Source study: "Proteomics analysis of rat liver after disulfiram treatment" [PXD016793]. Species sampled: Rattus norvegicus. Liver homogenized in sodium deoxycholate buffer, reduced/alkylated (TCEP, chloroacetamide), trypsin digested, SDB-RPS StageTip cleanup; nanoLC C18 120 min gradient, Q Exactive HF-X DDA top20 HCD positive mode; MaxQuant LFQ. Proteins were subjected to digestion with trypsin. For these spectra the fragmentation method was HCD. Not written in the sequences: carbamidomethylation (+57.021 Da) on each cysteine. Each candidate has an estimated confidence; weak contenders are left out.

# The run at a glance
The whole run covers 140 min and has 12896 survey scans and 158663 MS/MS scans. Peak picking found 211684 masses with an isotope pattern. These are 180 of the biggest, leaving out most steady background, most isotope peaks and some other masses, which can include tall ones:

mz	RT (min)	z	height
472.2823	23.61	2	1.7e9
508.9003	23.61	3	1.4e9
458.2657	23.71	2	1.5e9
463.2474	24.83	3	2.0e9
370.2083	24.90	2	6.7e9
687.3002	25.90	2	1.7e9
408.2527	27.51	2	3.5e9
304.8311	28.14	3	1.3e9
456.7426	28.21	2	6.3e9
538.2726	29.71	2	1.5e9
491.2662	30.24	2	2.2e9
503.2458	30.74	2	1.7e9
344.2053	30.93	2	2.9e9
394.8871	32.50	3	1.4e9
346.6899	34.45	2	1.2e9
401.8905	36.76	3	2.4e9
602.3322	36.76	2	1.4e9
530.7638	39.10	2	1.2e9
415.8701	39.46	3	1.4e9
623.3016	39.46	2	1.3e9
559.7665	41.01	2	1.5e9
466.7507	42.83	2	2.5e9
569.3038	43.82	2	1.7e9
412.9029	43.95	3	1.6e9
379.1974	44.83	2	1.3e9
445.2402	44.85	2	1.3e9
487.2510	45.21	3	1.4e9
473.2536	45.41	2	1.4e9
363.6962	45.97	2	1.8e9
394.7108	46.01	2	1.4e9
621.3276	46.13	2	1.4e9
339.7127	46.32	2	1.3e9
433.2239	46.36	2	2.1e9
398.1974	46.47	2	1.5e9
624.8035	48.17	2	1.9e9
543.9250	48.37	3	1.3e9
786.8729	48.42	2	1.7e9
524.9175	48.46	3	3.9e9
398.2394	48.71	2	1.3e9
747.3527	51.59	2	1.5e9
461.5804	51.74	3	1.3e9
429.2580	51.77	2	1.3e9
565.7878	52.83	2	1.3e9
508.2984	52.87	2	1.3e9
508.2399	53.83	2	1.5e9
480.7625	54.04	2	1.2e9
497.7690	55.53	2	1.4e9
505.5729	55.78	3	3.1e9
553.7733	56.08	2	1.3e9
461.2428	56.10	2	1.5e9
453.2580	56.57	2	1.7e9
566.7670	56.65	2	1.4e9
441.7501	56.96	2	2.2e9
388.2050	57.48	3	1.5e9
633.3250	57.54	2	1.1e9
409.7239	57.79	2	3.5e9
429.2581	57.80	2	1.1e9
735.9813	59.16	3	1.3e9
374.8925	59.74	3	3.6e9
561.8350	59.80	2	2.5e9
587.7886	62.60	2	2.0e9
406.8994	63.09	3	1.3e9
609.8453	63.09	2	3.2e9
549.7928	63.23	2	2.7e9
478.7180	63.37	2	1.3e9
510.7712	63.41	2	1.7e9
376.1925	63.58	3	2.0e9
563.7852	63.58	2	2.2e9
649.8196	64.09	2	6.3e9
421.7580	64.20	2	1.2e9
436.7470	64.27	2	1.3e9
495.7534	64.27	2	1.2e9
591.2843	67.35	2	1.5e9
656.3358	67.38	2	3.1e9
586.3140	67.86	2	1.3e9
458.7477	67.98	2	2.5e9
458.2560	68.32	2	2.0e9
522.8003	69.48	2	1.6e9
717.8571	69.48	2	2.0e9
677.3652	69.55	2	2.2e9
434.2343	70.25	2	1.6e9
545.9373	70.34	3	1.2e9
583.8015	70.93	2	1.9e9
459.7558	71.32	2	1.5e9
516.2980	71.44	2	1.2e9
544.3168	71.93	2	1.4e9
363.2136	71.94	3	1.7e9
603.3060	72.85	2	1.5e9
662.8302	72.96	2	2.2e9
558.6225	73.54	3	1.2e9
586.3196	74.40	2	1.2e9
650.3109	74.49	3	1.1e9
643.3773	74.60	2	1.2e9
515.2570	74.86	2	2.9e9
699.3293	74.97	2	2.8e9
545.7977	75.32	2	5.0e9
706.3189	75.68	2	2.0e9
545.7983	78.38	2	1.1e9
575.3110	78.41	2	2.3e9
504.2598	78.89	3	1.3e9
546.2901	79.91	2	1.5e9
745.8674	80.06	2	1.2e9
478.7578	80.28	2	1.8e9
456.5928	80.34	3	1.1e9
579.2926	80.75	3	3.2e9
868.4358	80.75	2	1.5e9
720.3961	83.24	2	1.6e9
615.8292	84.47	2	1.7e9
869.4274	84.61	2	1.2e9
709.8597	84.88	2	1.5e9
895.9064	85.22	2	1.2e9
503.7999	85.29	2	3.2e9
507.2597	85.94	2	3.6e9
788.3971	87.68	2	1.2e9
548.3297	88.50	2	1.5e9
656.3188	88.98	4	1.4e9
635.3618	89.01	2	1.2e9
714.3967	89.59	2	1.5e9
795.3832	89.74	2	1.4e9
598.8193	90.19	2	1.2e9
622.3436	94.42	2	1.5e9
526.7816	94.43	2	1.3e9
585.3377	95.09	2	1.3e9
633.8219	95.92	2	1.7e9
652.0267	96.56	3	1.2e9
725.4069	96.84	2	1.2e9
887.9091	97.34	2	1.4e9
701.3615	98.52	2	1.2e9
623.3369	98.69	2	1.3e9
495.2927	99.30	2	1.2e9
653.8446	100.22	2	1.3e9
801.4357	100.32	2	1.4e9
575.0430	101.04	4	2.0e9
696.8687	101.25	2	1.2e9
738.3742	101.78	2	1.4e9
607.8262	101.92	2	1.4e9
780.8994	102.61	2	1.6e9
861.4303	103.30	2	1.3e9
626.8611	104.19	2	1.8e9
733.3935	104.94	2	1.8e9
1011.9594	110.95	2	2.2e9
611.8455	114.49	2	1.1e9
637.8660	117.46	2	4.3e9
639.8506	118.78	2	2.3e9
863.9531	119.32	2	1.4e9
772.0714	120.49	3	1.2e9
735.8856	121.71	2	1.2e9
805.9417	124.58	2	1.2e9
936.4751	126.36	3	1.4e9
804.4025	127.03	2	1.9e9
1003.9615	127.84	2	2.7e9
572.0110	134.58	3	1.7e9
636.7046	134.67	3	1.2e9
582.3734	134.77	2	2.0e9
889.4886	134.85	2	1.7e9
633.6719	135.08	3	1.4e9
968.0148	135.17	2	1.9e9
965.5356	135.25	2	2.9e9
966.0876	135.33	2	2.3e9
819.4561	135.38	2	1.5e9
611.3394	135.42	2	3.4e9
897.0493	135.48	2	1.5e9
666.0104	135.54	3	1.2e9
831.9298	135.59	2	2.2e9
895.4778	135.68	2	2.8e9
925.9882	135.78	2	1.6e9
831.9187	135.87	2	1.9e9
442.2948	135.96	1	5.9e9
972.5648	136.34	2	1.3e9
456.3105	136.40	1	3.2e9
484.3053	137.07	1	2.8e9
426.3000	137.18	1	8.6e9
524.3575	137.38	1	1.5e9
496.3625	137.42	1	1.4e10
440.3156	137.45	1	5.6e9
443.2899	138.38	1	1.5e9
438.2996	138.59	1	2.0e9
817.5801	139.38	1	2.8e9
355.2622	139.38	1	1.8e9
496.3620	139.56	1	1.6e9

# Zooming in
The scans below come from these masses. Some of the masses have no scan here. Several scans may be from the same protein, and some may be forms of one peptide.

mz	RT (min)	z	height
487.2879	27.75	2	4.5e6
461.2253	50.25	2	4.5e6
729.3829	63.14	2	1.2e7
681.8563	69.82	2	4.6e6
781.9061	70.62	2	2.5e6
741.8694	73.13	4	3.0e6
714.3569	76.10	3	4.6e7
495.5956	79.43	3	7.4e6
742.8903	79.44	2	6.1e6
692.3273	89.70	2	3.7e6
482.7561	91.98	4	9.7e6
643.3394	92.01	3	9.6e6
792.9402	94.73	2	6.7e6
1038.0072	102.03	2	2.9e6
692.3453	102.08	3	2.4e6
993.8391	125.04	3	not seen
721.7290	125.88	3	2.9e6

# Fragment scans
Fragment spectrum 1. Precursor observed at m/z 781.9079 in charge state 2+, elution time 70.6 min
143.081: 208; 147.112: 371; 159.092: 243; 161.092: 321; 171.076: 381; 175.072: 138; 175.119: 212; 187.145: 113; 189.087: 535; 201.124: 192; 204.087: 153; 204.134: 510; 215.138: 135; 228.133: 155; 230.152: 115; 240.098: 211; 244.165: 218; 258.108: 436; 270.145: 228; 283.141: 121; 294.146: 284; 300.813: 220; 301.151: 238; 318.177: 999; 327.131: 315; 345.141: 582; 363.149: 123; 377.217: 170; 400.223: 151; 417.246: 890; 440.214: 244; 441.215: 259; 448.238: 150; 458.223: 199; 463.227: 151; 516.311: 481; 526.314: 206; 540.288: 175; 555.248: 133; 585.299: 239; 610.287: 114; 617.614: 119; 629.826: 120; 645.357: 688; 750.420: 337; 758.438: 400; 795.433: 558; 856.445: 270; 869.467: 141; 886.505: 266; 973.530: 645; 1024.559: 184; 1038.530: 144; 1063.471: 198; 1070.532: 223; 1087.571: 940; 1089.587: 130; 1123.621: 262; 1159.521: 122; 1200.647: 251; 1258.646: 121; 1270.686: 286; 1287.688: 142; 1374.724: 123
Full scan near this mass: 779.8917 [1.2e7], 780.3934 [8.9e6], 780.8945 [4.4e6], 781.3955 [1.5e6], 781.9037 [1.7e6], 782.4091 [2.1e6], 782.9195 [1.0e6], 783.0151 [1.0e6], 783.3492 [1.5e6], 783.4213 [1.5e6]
Peaks accounted for:
m/z 147.11: y1
m/z 204.13: y2
m/z 318.18: y3
m/z 417.25: y4
m/z 516.31: y5
m/z 645.36: y6
m/z 758.44: y7
m/z 886.51: y8
m/z 973.53: y9
m/z 1087.57: y10
m/z 1200.65: y11
m/z 1287.69: y12
m/z 1374.72: y13
m/z 189.09: b2
m/z 363.15: b4
m/z 301.15: y3-NH3
m/z 400.22: y4-NH3
m/z 869.47: y8-NH3
m/z 1070.53: y10-NH3
m/z 171.08: b2-H2O
m/z 258.11: b3-H2O
m/z 345.14: b4-H2O
m/z 458.22: b5-H2O
m/z 161.09: a2
m/z 175.07: int. SS
m/z 201.12: int. SL
m/z 228.13: int. LN
Call: STSSLNSQIEVVNGK
Confidence: high

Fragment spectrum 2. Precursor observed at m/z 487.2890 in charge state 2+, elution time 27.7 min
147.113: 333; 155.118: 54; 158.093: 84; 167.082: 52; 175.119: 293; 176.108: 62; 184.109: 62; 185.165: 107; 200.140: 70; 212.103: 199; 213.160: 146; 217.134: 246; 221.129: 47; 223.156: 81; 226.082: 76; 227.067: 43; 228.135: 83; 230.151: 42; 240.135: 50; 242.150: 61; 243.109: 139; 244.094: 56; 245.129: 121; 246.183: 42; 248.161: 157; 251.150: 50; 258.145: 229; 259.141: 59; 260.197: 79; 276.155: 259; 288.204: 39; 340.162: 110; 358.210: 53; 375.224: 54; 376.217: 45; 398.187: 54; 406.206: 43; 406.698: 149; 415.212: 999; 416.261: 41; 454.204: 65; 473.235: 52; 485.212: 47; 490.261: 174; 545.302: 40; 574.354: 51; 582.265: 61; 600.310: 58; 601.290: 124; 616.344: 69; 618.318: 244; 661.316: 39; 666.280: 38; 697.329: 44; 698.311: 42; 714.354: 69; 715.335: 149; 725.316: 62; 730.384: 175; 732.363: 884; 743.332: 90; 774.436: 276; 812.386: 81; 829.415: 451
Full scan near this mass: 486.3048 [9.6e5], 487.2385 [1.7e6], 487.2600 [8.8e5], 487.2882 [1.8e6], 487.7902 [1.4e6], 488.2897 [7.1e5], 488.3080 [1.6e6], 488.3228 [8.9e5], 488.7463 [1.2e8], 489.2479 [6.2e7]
Peaks accounted for:
m/z 147.11: y1
m/z 260.20: y2
m/z 574.35: y5
m/z 774.44: y7
m/z 200.14: b2
Call: AKAEVQSLK
Confidence: fairly high

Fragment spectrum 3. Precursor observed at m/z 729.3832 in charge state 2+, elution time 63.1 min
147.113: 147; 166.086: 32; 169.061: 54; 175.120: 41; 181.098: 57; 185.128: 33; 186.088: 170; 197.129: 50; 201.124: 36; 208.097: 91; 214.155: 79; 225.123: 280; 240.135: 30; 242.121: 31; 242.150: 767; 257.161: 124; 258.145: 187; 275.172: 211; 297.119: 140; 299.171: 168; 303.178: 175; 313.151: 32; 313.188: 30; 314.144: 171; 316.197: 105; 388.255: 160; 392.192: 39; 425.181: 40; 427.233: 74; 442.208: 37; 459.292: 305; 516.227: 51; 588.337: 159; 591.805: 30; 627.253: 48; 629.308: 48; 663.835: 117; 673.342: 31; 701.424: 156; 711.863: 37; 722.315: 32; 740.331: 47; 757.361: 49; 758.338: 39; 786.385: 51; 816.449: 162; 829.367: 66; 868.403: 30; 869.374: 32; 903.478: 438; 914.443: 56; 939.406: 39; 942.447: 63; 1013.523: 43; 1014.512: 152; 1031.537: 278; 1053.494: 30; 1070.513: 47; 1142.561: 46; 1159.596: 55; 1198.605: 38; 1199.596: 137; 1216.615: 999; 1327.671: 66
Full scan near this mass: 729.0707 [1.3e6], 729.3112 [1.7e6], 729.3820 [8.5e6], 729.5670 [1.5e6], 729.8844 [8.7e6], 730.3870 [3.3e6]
Peaks accounted for:
m/z 147.11: y1
m/z 275.17: y2
m/z 388.26: y3
m/z 459.29: y4
m/z 588.34: y5
m/z 701.42: y6
m/z 816.45: y7
m/z 903.48: y8
m/z 1031.54: y9
m/z 1159.60: y10
m/z 1216.62: y11
m/z 242.15: b2
m/z 299.17: b3
m/z 427.23: b4
m/z 1070.51: b10
m/z 257.16: y2-H2O
m/z 258.15: y2-NH3
m/z 1013.52: y9-H2O
m/z 1014.51: y9-NH3
m/z 1142.56: y10-NH3
m/z 1198.61: y11-H2O
m/z 1199.60: y11-NH3
m/z 663.84: y12-H2O++
m/z 225.12: b2-NH3
m/z 1053.49: b10-NH3
m/z 214.16: a2
m/z 185.13: int. AL
m/z 186.09: int. QG
m/z 313.19: int. ALQ
m/z 314.14: int. QGQ
m/z 442.21: int. QGQQ
Call: IQGQQSDLEALQK
Confidence: high

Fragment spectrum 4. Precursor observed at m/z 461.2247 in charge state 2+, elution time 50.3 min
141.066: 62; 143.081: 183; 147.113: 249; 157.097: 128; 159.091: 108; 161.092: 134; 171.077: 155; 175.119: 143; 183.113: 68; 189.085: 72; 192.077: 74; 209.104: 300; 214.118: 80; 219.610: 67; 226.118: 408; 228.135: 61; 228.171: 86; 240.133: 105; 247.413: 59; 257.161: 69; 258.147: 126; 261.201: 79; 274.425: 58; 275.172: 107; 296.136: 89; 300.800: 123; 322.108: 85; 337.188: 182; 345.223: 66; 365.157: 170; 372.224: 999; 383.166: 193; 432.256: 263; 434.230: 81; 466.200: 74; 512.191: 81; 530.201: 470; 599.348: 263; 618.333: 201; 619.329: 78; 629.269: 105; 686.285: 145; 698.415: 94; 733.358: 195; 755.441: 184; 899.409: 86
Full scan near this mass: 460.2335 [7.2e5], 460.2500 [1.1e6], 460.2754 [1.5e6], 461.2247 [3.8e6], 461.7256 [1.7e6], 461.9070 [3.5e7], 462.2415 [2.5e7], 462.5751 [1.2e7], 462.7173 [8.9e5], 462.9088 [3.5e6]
Peaks accounted for:
m/z 175.12: y1
m/z 345.22: y3
m/z 432.26: y4
m/z 618.33: y5
m/z 733.36: y6
m/z 189.09: b2
m/z 171.08: b2-H2O
m/z 161.09: a2
m/z 159.09: imm W
Call: STDWSVAR
Confidence: high
Probable co-eluting peptide: AHSSM[Oxidation]VGVNLPQK/3 at m/z 461.91, with y1 147.11, b2 209.10, y2 275.17, b3 296.14, y3 372.22, b4 383.17, b5 530.20, y5 599.35, b6 629.27, y6 698.42, y7 755.44

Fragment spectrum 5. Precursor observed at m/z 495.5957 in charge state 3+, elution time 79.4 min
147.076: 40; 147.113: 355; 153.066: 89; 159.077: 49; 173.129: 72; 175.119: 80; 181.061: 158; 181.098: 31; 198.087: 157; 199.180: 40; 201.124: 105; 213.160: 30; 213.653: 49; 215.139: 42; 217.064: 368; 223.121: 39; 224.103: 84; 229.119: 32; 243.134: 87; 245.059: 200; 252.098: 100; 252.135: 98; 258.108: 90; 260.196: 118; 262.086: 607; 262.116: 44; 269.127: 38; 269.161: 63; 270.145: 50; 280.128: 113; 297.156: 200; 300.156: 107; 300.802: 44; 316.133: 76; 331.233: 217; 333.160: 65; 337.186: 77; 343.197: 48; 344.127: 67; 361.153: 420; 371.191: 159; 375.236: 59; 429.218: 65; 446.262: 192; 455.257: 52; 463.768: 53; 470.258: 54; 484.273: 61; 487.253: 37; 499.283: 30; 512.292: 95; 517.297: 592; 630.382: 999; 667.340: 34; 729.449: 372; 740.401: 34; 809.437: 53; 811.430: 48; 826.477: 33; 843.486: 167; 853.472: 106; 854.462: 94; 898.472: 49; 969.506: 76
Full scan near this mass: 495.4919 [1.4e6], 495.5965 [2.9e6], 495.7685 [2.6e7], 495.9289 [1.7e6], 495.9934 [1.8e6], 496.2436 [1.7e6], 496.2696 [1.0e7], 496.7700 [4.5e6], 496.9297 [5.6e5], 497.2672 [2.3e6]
Peaks accounted for:
m/z 175.12: y1
m/z 375.24: y3
m/z 512.29: y4
m/z 740.40: y6
m/z 811.43: y7
m/z 898.47: y8
m/z 969.51: y9
m/z 270.15: b3-H2O
m/z 147.08: a2
Call: SSLEVASADIHSLR
Confidence: fairly high
Probable co-eluting peptide: M[Oxidation]NVLADALK/2 at m/z 495.77, with y1 147.11, y2 260.20, b2 262.09, y3 331.23, b3 361.15, y4 446.26, y5 517.30, y6 630.38, y7 729.45, y8 843.49

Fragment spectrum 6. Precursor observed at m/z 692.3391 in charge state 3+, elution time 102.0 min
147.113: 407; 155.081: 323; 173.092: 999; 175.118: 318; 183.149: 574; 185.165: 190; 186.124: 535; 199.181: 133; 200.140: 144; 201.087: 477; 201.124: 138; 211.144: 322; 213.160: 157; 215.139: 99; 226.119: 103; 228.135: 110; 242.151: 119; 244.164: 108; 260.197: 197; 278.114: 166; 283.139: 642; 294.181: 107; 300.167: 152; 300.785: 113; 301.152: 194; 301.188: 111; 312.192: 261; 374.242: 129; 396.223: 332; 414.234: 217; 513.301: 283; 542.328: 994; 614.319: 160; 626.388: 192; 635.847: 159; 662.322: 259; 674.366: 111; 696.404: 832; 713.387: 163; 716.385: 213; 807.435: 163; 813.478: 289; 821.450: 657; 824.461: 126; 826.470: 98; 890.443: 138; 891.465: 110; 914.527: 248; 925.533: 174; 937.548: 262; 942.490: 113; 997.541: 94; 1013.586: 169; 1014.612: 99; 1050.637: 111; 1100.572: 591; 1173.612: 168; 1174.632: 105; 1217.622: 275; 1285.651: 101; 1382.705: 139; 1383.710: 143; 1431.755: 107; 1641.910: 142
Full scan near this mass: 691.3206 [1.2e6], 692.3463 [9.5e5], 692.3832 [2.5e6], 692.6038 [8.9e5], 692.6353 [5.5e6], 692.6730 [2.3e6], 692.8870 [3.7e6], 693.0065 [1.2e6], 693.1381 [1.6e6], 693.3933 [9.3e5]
Peaks accounted for:
m/z 147.11: y1
m/z 244.16: y2
m/z 301.19: y3
m/z 696.40: y7
m/z 824.46: y8
m/z 937.55: y9
m/z 1050.64: y10
m/z 807.44: y8-NH3
Call: FCTDNQCVILQPQGLGPK
Confidence: fairly high

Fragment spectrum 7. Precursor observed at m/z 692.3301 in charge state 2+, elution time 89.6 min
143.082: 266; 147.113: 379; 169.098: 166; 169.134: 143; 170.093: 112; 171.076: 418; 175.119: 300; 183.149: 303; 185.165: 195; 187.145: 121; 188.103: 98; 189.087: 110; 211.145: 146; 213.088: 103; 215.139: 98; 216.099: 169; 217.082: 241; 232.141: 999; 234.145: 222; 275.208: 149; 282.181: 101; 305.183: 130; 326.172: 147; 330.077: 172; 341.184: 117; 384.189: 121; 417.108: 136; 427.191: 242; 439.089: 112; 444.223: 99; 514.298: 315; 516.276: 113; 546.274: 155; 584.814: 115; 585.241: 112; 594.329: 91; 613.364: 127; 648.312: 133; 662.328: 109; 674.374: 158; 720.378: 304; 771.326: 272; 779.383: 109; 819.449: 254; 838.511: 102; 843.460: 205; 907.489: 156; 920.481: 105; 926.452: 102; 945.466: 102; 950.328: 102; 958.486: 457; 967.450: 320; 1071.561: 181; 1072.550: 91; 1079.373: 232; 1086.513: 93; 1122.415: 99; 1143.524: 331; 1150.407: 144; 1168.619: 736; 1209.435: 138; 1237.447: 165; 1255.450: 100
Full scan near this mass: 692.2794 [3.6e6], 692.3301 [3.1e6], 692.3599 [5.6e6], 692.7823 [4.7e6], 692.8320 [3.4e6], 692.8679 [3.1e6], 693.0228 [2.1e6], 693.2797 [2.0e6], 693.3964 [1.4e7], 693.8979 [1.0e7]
Peaks accounted for:
m/z 147.11: y1
m/z 594.33: y6
m/z 907.49: y9
m/z 217.08: b2
m/z 189.09: a2
Call: SEMEAELGGSFVK
Confidence: fairly high

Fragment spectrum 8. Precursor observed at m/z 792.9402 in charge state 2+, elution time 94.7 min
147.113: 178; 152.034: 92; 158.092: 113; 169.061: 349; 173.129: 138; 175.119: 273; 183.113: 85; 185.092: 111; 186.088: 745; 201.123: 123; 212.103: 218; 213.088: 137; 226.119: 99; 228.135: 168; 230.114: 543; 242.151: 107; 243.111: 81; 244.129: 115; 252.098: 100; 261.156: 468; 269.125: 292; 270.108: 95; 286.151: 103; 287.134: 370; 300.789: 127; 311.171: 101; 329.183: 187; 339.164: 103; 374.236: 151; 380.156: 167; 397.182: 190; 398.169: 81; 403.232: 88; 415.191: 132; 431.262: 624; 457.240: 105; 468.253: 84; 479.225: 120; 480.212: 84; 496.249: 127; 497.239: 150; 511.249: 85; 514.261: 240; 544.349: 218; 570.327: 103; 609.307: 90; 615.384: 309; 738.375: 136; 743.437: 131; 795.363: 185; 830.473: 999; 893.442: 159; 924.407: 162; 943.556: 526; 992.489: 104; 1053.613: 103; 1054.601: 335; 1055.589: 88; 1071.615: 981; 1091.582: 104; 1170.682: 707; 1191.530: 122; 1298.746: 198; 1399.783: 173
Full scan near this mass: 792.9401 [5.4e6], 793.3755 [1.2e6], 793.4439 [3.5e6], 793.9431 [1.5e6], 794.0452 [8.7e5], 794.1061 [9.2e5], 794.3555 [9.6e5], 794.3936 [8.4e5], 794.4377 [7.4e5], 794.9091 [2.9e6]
Peaks accounted for:
m/z 147.11: y1
m/z 261.16: y2
m/z 374.24: y3
m/z 431.26: y4
m/z 544.35: y5
m/z 615.38: y6
m/z 743.44: y7
m/z 830.47: y8
m/z 943.56: y9
m/z 1071.62: y10
m/z 1170.68: y11
m/z 1298.75: y12
m/z 1399.78: y13
m/z 186.09: b2
m/z 287.13: b3
m/z 415.19: b4
m/z 514.26: b5
m/z 244.13: y2-NH3
m/z 1053.61: y10-H2O
m/z 1054.60: y10-NH3
m/z 169.06: b2-NH3
m/z 269.13: b3-H2O
m/z 270.11: b3-NH3
m/z 397.18: b4-H2O
m/z 398.17: b4-NH3
m/z 496.25: b5-H2O
m/z 497.24: b5-NH3
m/z 738.38: b7-NH3
m/z 158.09: a2
m/z 173.13: int. IS-CO
m/z 183.11: int. IS-H2O
m/z 201.12: int. IS
m/z 212.10: int. QT-H2O
m/z 228.14: int. QV
m/z 230.11: int. QT
m/z 242.15: int. QI
m/z 311.17: int. TQV-H2O
m/z 329.18: int. TQV
m/z 457.24: int. QTQV
Call: GQTQVQISQALGLNK
Confidence: high

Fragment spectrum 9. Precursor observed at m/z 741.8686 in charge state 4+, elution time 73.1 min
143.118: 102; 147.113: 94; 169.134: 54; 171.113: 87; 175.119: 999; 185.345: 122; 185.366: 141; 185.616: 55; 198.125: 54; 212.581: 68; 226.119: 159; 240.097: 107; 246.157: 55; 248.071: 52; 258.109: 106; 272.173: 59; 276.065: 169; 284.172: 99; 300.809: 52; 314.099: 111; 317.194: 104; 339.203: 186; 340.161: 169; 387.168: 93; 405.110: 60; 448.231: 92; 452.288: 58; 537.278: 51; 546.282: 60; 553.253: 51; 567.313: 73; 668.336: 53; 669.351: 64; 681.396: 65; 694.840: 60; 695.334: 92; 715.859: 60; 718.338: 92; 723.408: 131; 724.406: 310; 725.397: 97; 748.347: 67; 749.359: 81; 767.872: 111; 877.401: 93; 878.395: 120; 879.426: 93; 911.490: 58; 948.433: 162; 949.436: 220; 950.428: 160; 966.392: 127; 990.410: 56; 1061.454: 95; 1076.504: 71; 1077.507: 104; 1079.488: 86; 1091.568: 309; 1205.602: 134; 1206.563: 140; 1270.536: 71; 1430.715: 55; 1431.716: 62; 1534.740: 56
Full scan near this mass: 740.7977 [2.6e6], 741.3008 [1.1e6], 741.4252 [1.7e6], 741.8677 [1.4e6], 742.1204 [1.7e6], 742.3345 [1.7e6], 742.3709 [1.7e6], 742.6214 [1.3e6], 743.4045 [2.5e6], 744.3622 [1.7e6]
Peaks accounted for:
m/z 147.11: y1
m/z 284.17: y2
m/z 1091.57: y9
m/z 546.28: y9++
m/z 1205.60: y10
m/z 1430.72: y12
m/z 715.86: y12++
m/z 668.34: b13++
m/z 1534.74: b15
m/z 767.87: b15++
m/z 537.28: y9-H2O++
m/z 694.84: b14-H2O++
m/z 695.33: b14-NH3++
m/z 169.13: a2
m/z 1431.72: y12 13C
Call: VPGNFHVSTHSATAQPQNPDMTHIIHK
Confidence: low

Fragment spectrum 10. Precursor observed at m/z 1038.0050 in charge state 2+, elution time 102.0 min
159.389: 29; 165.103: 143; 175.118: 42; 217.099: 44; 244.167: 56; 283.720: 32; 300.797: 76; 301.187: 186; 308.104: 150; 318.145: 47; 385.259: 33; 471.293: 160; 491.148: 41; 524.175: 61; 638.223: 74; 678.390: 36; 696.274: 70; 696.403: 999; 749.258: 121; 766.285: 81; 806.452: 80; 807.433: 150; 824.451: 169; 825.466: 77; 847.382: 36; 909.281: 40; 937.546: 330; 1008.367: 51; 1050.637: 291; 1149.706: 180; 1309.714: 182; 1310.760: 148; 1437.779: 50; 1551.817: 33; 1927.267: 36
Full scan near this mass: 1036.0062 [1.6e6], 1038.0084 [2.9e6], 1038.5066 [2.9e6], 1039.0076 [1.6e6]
The same neutral mass as scan 6, at another charge and at about the same time. Recurring here: scan 6's y2, y3, y7, y8, y9 and y10.
Peaks accounted for:
m/z 244.17: y2
m/z 301.19: y3
m/z 471.29: y5
m/z 696.40: y7
m/z 824.45: y8
m/z 937.55: y9
m/z 1050.64: y10
m/z 1149.71: y11
m/z 1309.71: y12
m/z 1437.78: y13
m/z 1551.82: y14
m/z 308.10: b2
m/z 524.18: b4
m/z 638.22: b5
m/z 766.29: b6
m/z 807.43: y8-NH3
m/z 749.26: b6-NH3
m/z 909.28: b7-NH3
m/z 1008.37: b8-NH3
Call: FCTDNQCVILQPQGLGPK
Confidence: high

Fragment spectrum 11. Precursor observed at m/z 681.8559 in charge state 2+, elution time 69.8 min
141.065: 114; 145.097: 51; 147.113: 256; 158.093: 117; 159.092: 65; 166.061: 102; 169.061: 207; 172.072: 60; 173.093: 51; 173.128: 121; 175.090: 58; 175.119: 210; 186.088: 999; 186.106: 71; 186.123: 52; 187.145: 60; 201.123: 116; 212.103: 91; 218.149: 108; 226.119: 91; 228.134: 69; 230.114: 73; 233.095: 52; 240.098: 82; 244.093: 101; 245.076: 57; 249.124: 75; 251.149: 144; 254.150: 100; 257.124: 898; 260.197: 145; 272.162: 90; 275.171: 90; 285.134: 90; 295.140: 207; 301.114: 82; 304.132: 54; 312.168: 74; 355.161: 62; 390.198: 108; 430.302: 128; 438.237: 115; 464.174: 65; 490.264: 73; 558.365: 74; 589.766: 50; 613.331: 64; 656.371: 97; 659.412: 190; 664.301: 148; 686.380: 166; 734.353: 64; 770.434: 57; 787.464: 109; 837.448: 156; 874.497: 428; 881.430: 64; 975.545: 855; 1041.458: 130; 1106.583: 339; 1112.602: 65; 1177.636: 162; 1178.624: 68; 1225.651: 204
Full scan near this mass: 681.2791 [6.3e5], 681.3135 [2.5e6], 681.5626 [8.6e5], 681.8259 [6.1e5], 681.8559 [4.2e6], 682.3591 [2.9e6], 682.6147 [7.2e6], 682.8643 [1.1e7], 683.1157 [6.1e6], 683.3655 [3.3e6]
Peaks accounted for:
m/z 147.11: y1
m/z 260.20: y2
m/z 430.30: y4
m/z 558.37: y5
m/z 659.41: y6
m/z 787.46: y7
m/z 874.50: y8
m/z 975.55: y9
m/z 1106.58: y10
m/z 1177.64: y11
m/z 186.09: b2
m/z 257.12: b3
m/z 770.43: y7-NH3
m/z 169.06: b2-NH3
m/z 240.10: b3-NH3
m/z 158.09: a2
m/z 212.10: int. QT-H2O
m/z 230.11: int. QT
m/z 233.10: int. MT
m/z 304.13: int. AMT
Call: ANAMTSQTQGLLK
Confidence: high

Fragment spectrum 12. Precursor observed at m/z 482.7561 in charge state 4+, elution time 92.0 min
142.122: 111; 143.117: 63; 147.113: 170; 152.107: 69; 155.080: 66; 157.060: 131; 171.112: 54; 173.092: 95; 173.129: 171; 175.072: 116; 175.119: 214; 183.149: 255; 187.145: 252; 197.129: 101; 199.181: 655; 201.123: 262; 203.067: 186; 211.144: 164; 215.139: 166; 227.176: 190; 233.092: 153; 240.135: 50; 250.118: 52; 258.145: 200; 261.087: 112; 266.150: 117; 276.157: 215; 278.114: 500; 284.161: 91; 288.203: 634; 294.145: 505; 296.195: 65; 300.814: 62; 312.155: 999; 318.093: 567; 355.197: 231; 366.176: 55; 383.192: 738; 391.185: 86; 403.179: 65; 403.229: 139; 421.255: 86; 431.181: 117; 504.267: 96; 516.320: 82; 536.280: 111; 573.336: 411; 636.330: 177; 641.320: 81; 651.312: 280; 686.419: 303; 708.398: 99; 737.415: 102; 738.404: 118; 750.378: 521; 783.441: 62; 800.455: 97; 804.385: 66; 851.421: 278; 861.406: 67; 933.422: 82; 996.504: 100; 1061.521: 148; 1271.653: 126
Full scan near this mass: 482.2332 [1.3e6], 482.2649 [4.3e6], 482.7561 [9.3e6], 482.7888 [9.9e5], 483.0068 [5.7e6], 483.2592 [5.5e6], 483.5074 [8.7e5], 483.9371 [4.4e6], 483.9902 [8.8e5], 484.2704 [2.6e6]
Peaks accounted for:
m/z 147.11: y1
m/z 276.16: y2
m/z 391.19: y3
m/z 504.27: y4
m/z 641.32: y5
m/z 804.39: y6
m/z 933.42: y7
m/z 1061.52: y8
m/z 1271.65: y10
m/z 636.33: y10++
m/z 750.38: y12++
m/z 851.42: y14++
m/z 227.18: b2
m/z 258.15: y2-H2O
m/z 312.16: y5-H2O++
m/z 296.20: b3-H2O
m/z 199.18: a2
m/z 318.09: int. SDD
m/z 366.18: int. HID
Call: ILSDDIPIKEYHIDEK
Confidence: high
Probable co-eluting peptide: YNLGLDLR/2 at m/z 482.26, with y1 175.12, b2 278.11, y2 288.20, y3 403.23, y5 573.34, y6 686.42, y7 800.46

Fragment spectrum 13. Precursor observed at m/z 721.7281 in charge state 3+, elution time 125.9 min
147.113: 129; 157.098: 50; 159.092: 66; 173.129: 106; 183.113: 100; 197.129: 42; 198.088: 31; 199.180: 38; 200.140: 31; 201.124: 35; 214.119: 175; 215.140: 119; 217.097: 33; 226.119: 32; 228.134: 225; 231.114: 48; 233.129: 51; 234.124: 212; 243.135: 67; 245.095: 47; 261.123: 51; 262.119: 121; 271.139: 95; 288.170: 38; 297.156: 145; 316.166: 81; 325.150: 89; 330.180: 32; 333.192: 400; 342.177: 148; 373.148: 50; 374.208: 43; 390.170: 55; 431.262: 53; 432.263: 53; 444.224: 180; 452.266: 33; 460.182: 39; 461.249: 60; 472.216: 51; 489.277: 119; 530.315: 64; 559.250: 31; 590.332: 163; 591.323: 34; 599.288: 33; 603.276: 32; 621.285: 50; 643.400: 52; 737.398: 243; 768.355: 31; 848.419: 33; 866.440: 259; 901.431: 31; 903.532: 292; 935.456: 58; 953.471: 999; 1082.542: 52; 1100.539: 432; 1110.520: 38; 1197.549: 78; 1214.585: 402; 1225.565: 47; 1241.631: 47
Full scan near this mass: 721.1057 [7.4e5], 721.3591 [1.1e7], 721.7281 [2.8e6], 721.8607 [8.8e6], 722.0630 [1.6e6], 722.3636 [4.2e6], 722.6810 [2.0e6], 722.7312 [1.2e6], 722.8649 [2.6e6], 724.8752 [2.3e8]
Peaks accounted for: nothing assigned
Call: unassigned
Some peaks fit a peptide that may have been co-isolated: AGVNFSEFTGVWK/2 at m/z 721.36, with y1 147.11, b3 228.13, y2 333.19, b4 342.18, y3 432.26, y5 590.33, y6 737.40, y7 866.44, y8 953.47, y9 1100.54, y10 1214.59

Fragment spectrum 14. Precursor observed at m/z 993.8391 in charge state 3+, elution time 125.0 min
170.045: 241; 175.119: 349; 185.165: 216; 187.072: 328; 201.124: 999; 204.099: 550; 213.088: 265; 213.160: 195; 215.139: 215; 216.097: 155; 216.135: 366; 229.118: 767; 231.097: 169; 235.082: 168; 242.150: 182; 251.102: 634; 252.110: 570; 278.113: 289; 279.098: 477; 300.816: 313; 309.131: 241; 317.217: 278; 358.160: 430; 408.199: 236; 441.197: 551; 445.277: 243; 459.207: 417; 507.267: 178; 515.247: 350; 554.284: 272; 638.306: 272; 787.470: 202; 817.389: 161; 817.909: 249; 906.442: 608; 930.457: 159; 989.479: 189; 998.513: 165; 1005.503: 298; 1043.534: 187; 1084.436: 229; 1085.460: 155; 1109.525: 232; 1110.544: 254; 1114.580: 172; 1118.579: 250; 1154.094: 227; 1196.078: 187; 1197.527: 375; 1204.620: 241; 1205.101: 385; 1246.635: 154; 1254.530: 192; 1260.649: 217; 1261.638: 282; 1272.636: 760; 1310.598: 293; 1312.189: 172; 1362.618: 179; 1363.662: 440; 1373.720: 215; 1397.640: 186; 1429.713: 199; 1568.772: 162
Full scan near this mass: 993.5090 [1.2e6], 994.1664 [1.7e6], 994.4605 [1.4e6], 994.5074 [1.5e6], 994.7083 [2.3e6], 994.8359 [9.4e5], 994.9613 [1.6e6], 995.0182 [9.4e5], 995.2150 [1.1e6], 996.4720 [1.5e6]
Peaks accounted for:
m/z 317.22: y3
m/z 445.28: y4
m/z 787.47: y7
m/z 1260.65: y11
m/z 1373.72: y12
m/z 1118.58: y20++
m/z 1154.09: y21++
m/z 1204.62: y22++
m/z 229.12: b2
m/z 358.16: b3
m/z 459.21: b4
m/z 1114.58: y10-NH3
m/z 989.48: y18-NH3++
m/z 1196.08: y22-NH3++
m/z 441.20: b4-H2O
m/z 554.28: b5-H2O
m/z 201.12: a2
m/z 309.13: int. NGH
Call: DLETLTAQIQNANGHLEQTDTQIQGLK
Confidence: fairly high

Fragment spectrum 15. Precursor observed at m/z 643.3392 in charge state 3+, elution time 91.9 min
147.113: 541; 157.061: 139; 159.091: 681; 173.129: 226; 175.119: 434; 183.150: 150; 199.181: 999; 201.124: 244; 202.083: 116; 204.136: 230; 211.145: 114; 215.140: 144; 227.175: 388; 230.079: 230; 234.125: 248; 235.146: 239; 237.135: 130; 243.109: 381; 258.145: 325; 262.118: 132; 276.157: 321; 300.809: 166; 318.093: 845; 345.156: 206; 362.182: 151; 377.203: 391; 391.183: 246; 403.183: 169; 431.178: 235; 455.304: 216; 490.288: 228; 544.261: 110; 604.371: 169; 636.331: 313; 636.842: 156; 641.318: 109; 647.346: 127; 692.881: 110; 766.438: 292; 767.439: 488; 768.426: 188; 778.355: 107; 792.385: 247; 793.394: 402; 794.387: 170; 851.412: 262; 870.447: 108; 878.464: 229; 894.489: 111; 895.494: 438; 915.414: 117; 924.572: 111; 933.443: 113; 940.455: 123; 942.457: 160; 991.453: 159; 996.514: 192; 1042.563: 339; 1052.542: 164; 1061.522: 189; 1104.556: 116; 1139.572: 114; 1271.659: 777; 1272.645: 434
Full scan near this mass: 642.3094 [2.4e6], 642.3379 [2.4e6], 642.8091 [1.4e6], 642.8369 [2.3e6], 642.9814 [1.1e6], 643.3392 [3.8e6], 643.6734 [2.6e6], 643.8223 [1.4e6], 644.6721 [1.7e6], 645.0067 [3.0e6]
The same neutral mass as scan 12, in a different charge state and at about the same time. The peaks in common include scan 12's y2, y3, y5, y7, y8, y10, y10++ and y14++.
Peaks accounted for:
m/z 147.11: y1
m/z 276.16: y2
m/z 391.18: y3
m/z 641.32: y5
m/z 933.44: y7
m/z 1061.52: y8
m/z 1271.66: y10
m/z 636.33: y10++
m/z 692.88: y11++
m/z 851.41: y14++
m/z 227.18: b2
m/z 544.26: b5
m/z 258.15: y2-H2O
m/z 915.41: y7-H2O
m/z 199.18: a2
m/z 318.09: int. SDD
m/z 431.18: int. LSDD
Call: ILSDDIPIKEYHIDEK
Confidence: high

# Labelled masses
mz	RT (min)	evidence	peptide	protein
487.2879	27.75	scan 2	AKAEVQSLK	Clec4f
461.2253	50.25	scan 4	STDWSVAR	Clec4f
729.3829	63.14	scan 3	IQGQQSDLEALQK	Clec4f
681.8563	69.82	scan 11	ANAMTSQTQGLLK	Clec4f
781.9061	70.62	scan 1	STSSLNSQIEVVNGK	Clec4f
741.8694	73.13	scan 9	VPGNFHVSTHSATAQPQNPDMTHIIHK (uncertain)	Ergic1, if the peptide is right
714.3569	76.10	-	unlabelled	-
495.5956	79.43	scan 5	SSLEVASADIHSLR	Clec4f
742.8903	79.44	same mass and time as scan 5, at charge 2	SSLEVASADIHSLR	Clec4f
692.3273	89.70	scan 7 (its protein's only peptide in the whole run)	SEMEAELGGSFVK	Nudt13 (rests on one peptide)
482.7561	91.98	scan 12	ILSDDIPIKEYHIDEK	a variant or close relative of Rad23b
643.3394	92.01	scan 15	ILSDDIPIKEYHIDEK	a variant or close relative of Rad23b
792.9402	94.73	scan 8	GQTQVQISQALGLNK	Serpinb9
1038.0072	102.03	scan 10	FCTDNQCVILQPQGLGPK	Clec4f
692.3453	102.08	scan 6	FCTDNQCVILQPQGLGPK	Clec4f
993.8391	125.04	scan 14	DLETLTAQIQNANGHLEQTDTQIQGLK	Clec4f
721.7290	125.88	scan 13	unlabelled	-

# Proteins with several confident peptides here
- Scans 1, 2, 3, 4, 5, 6, 10, 11 and 14: 8 peptides of C-type lectin domain family 4 member F (Clec4f, P10716). These scans cover residues 13-30, 173-186, 192-204, 280-306, 311-325, 360-368, 381-393 and 539-546 of its 550 residues.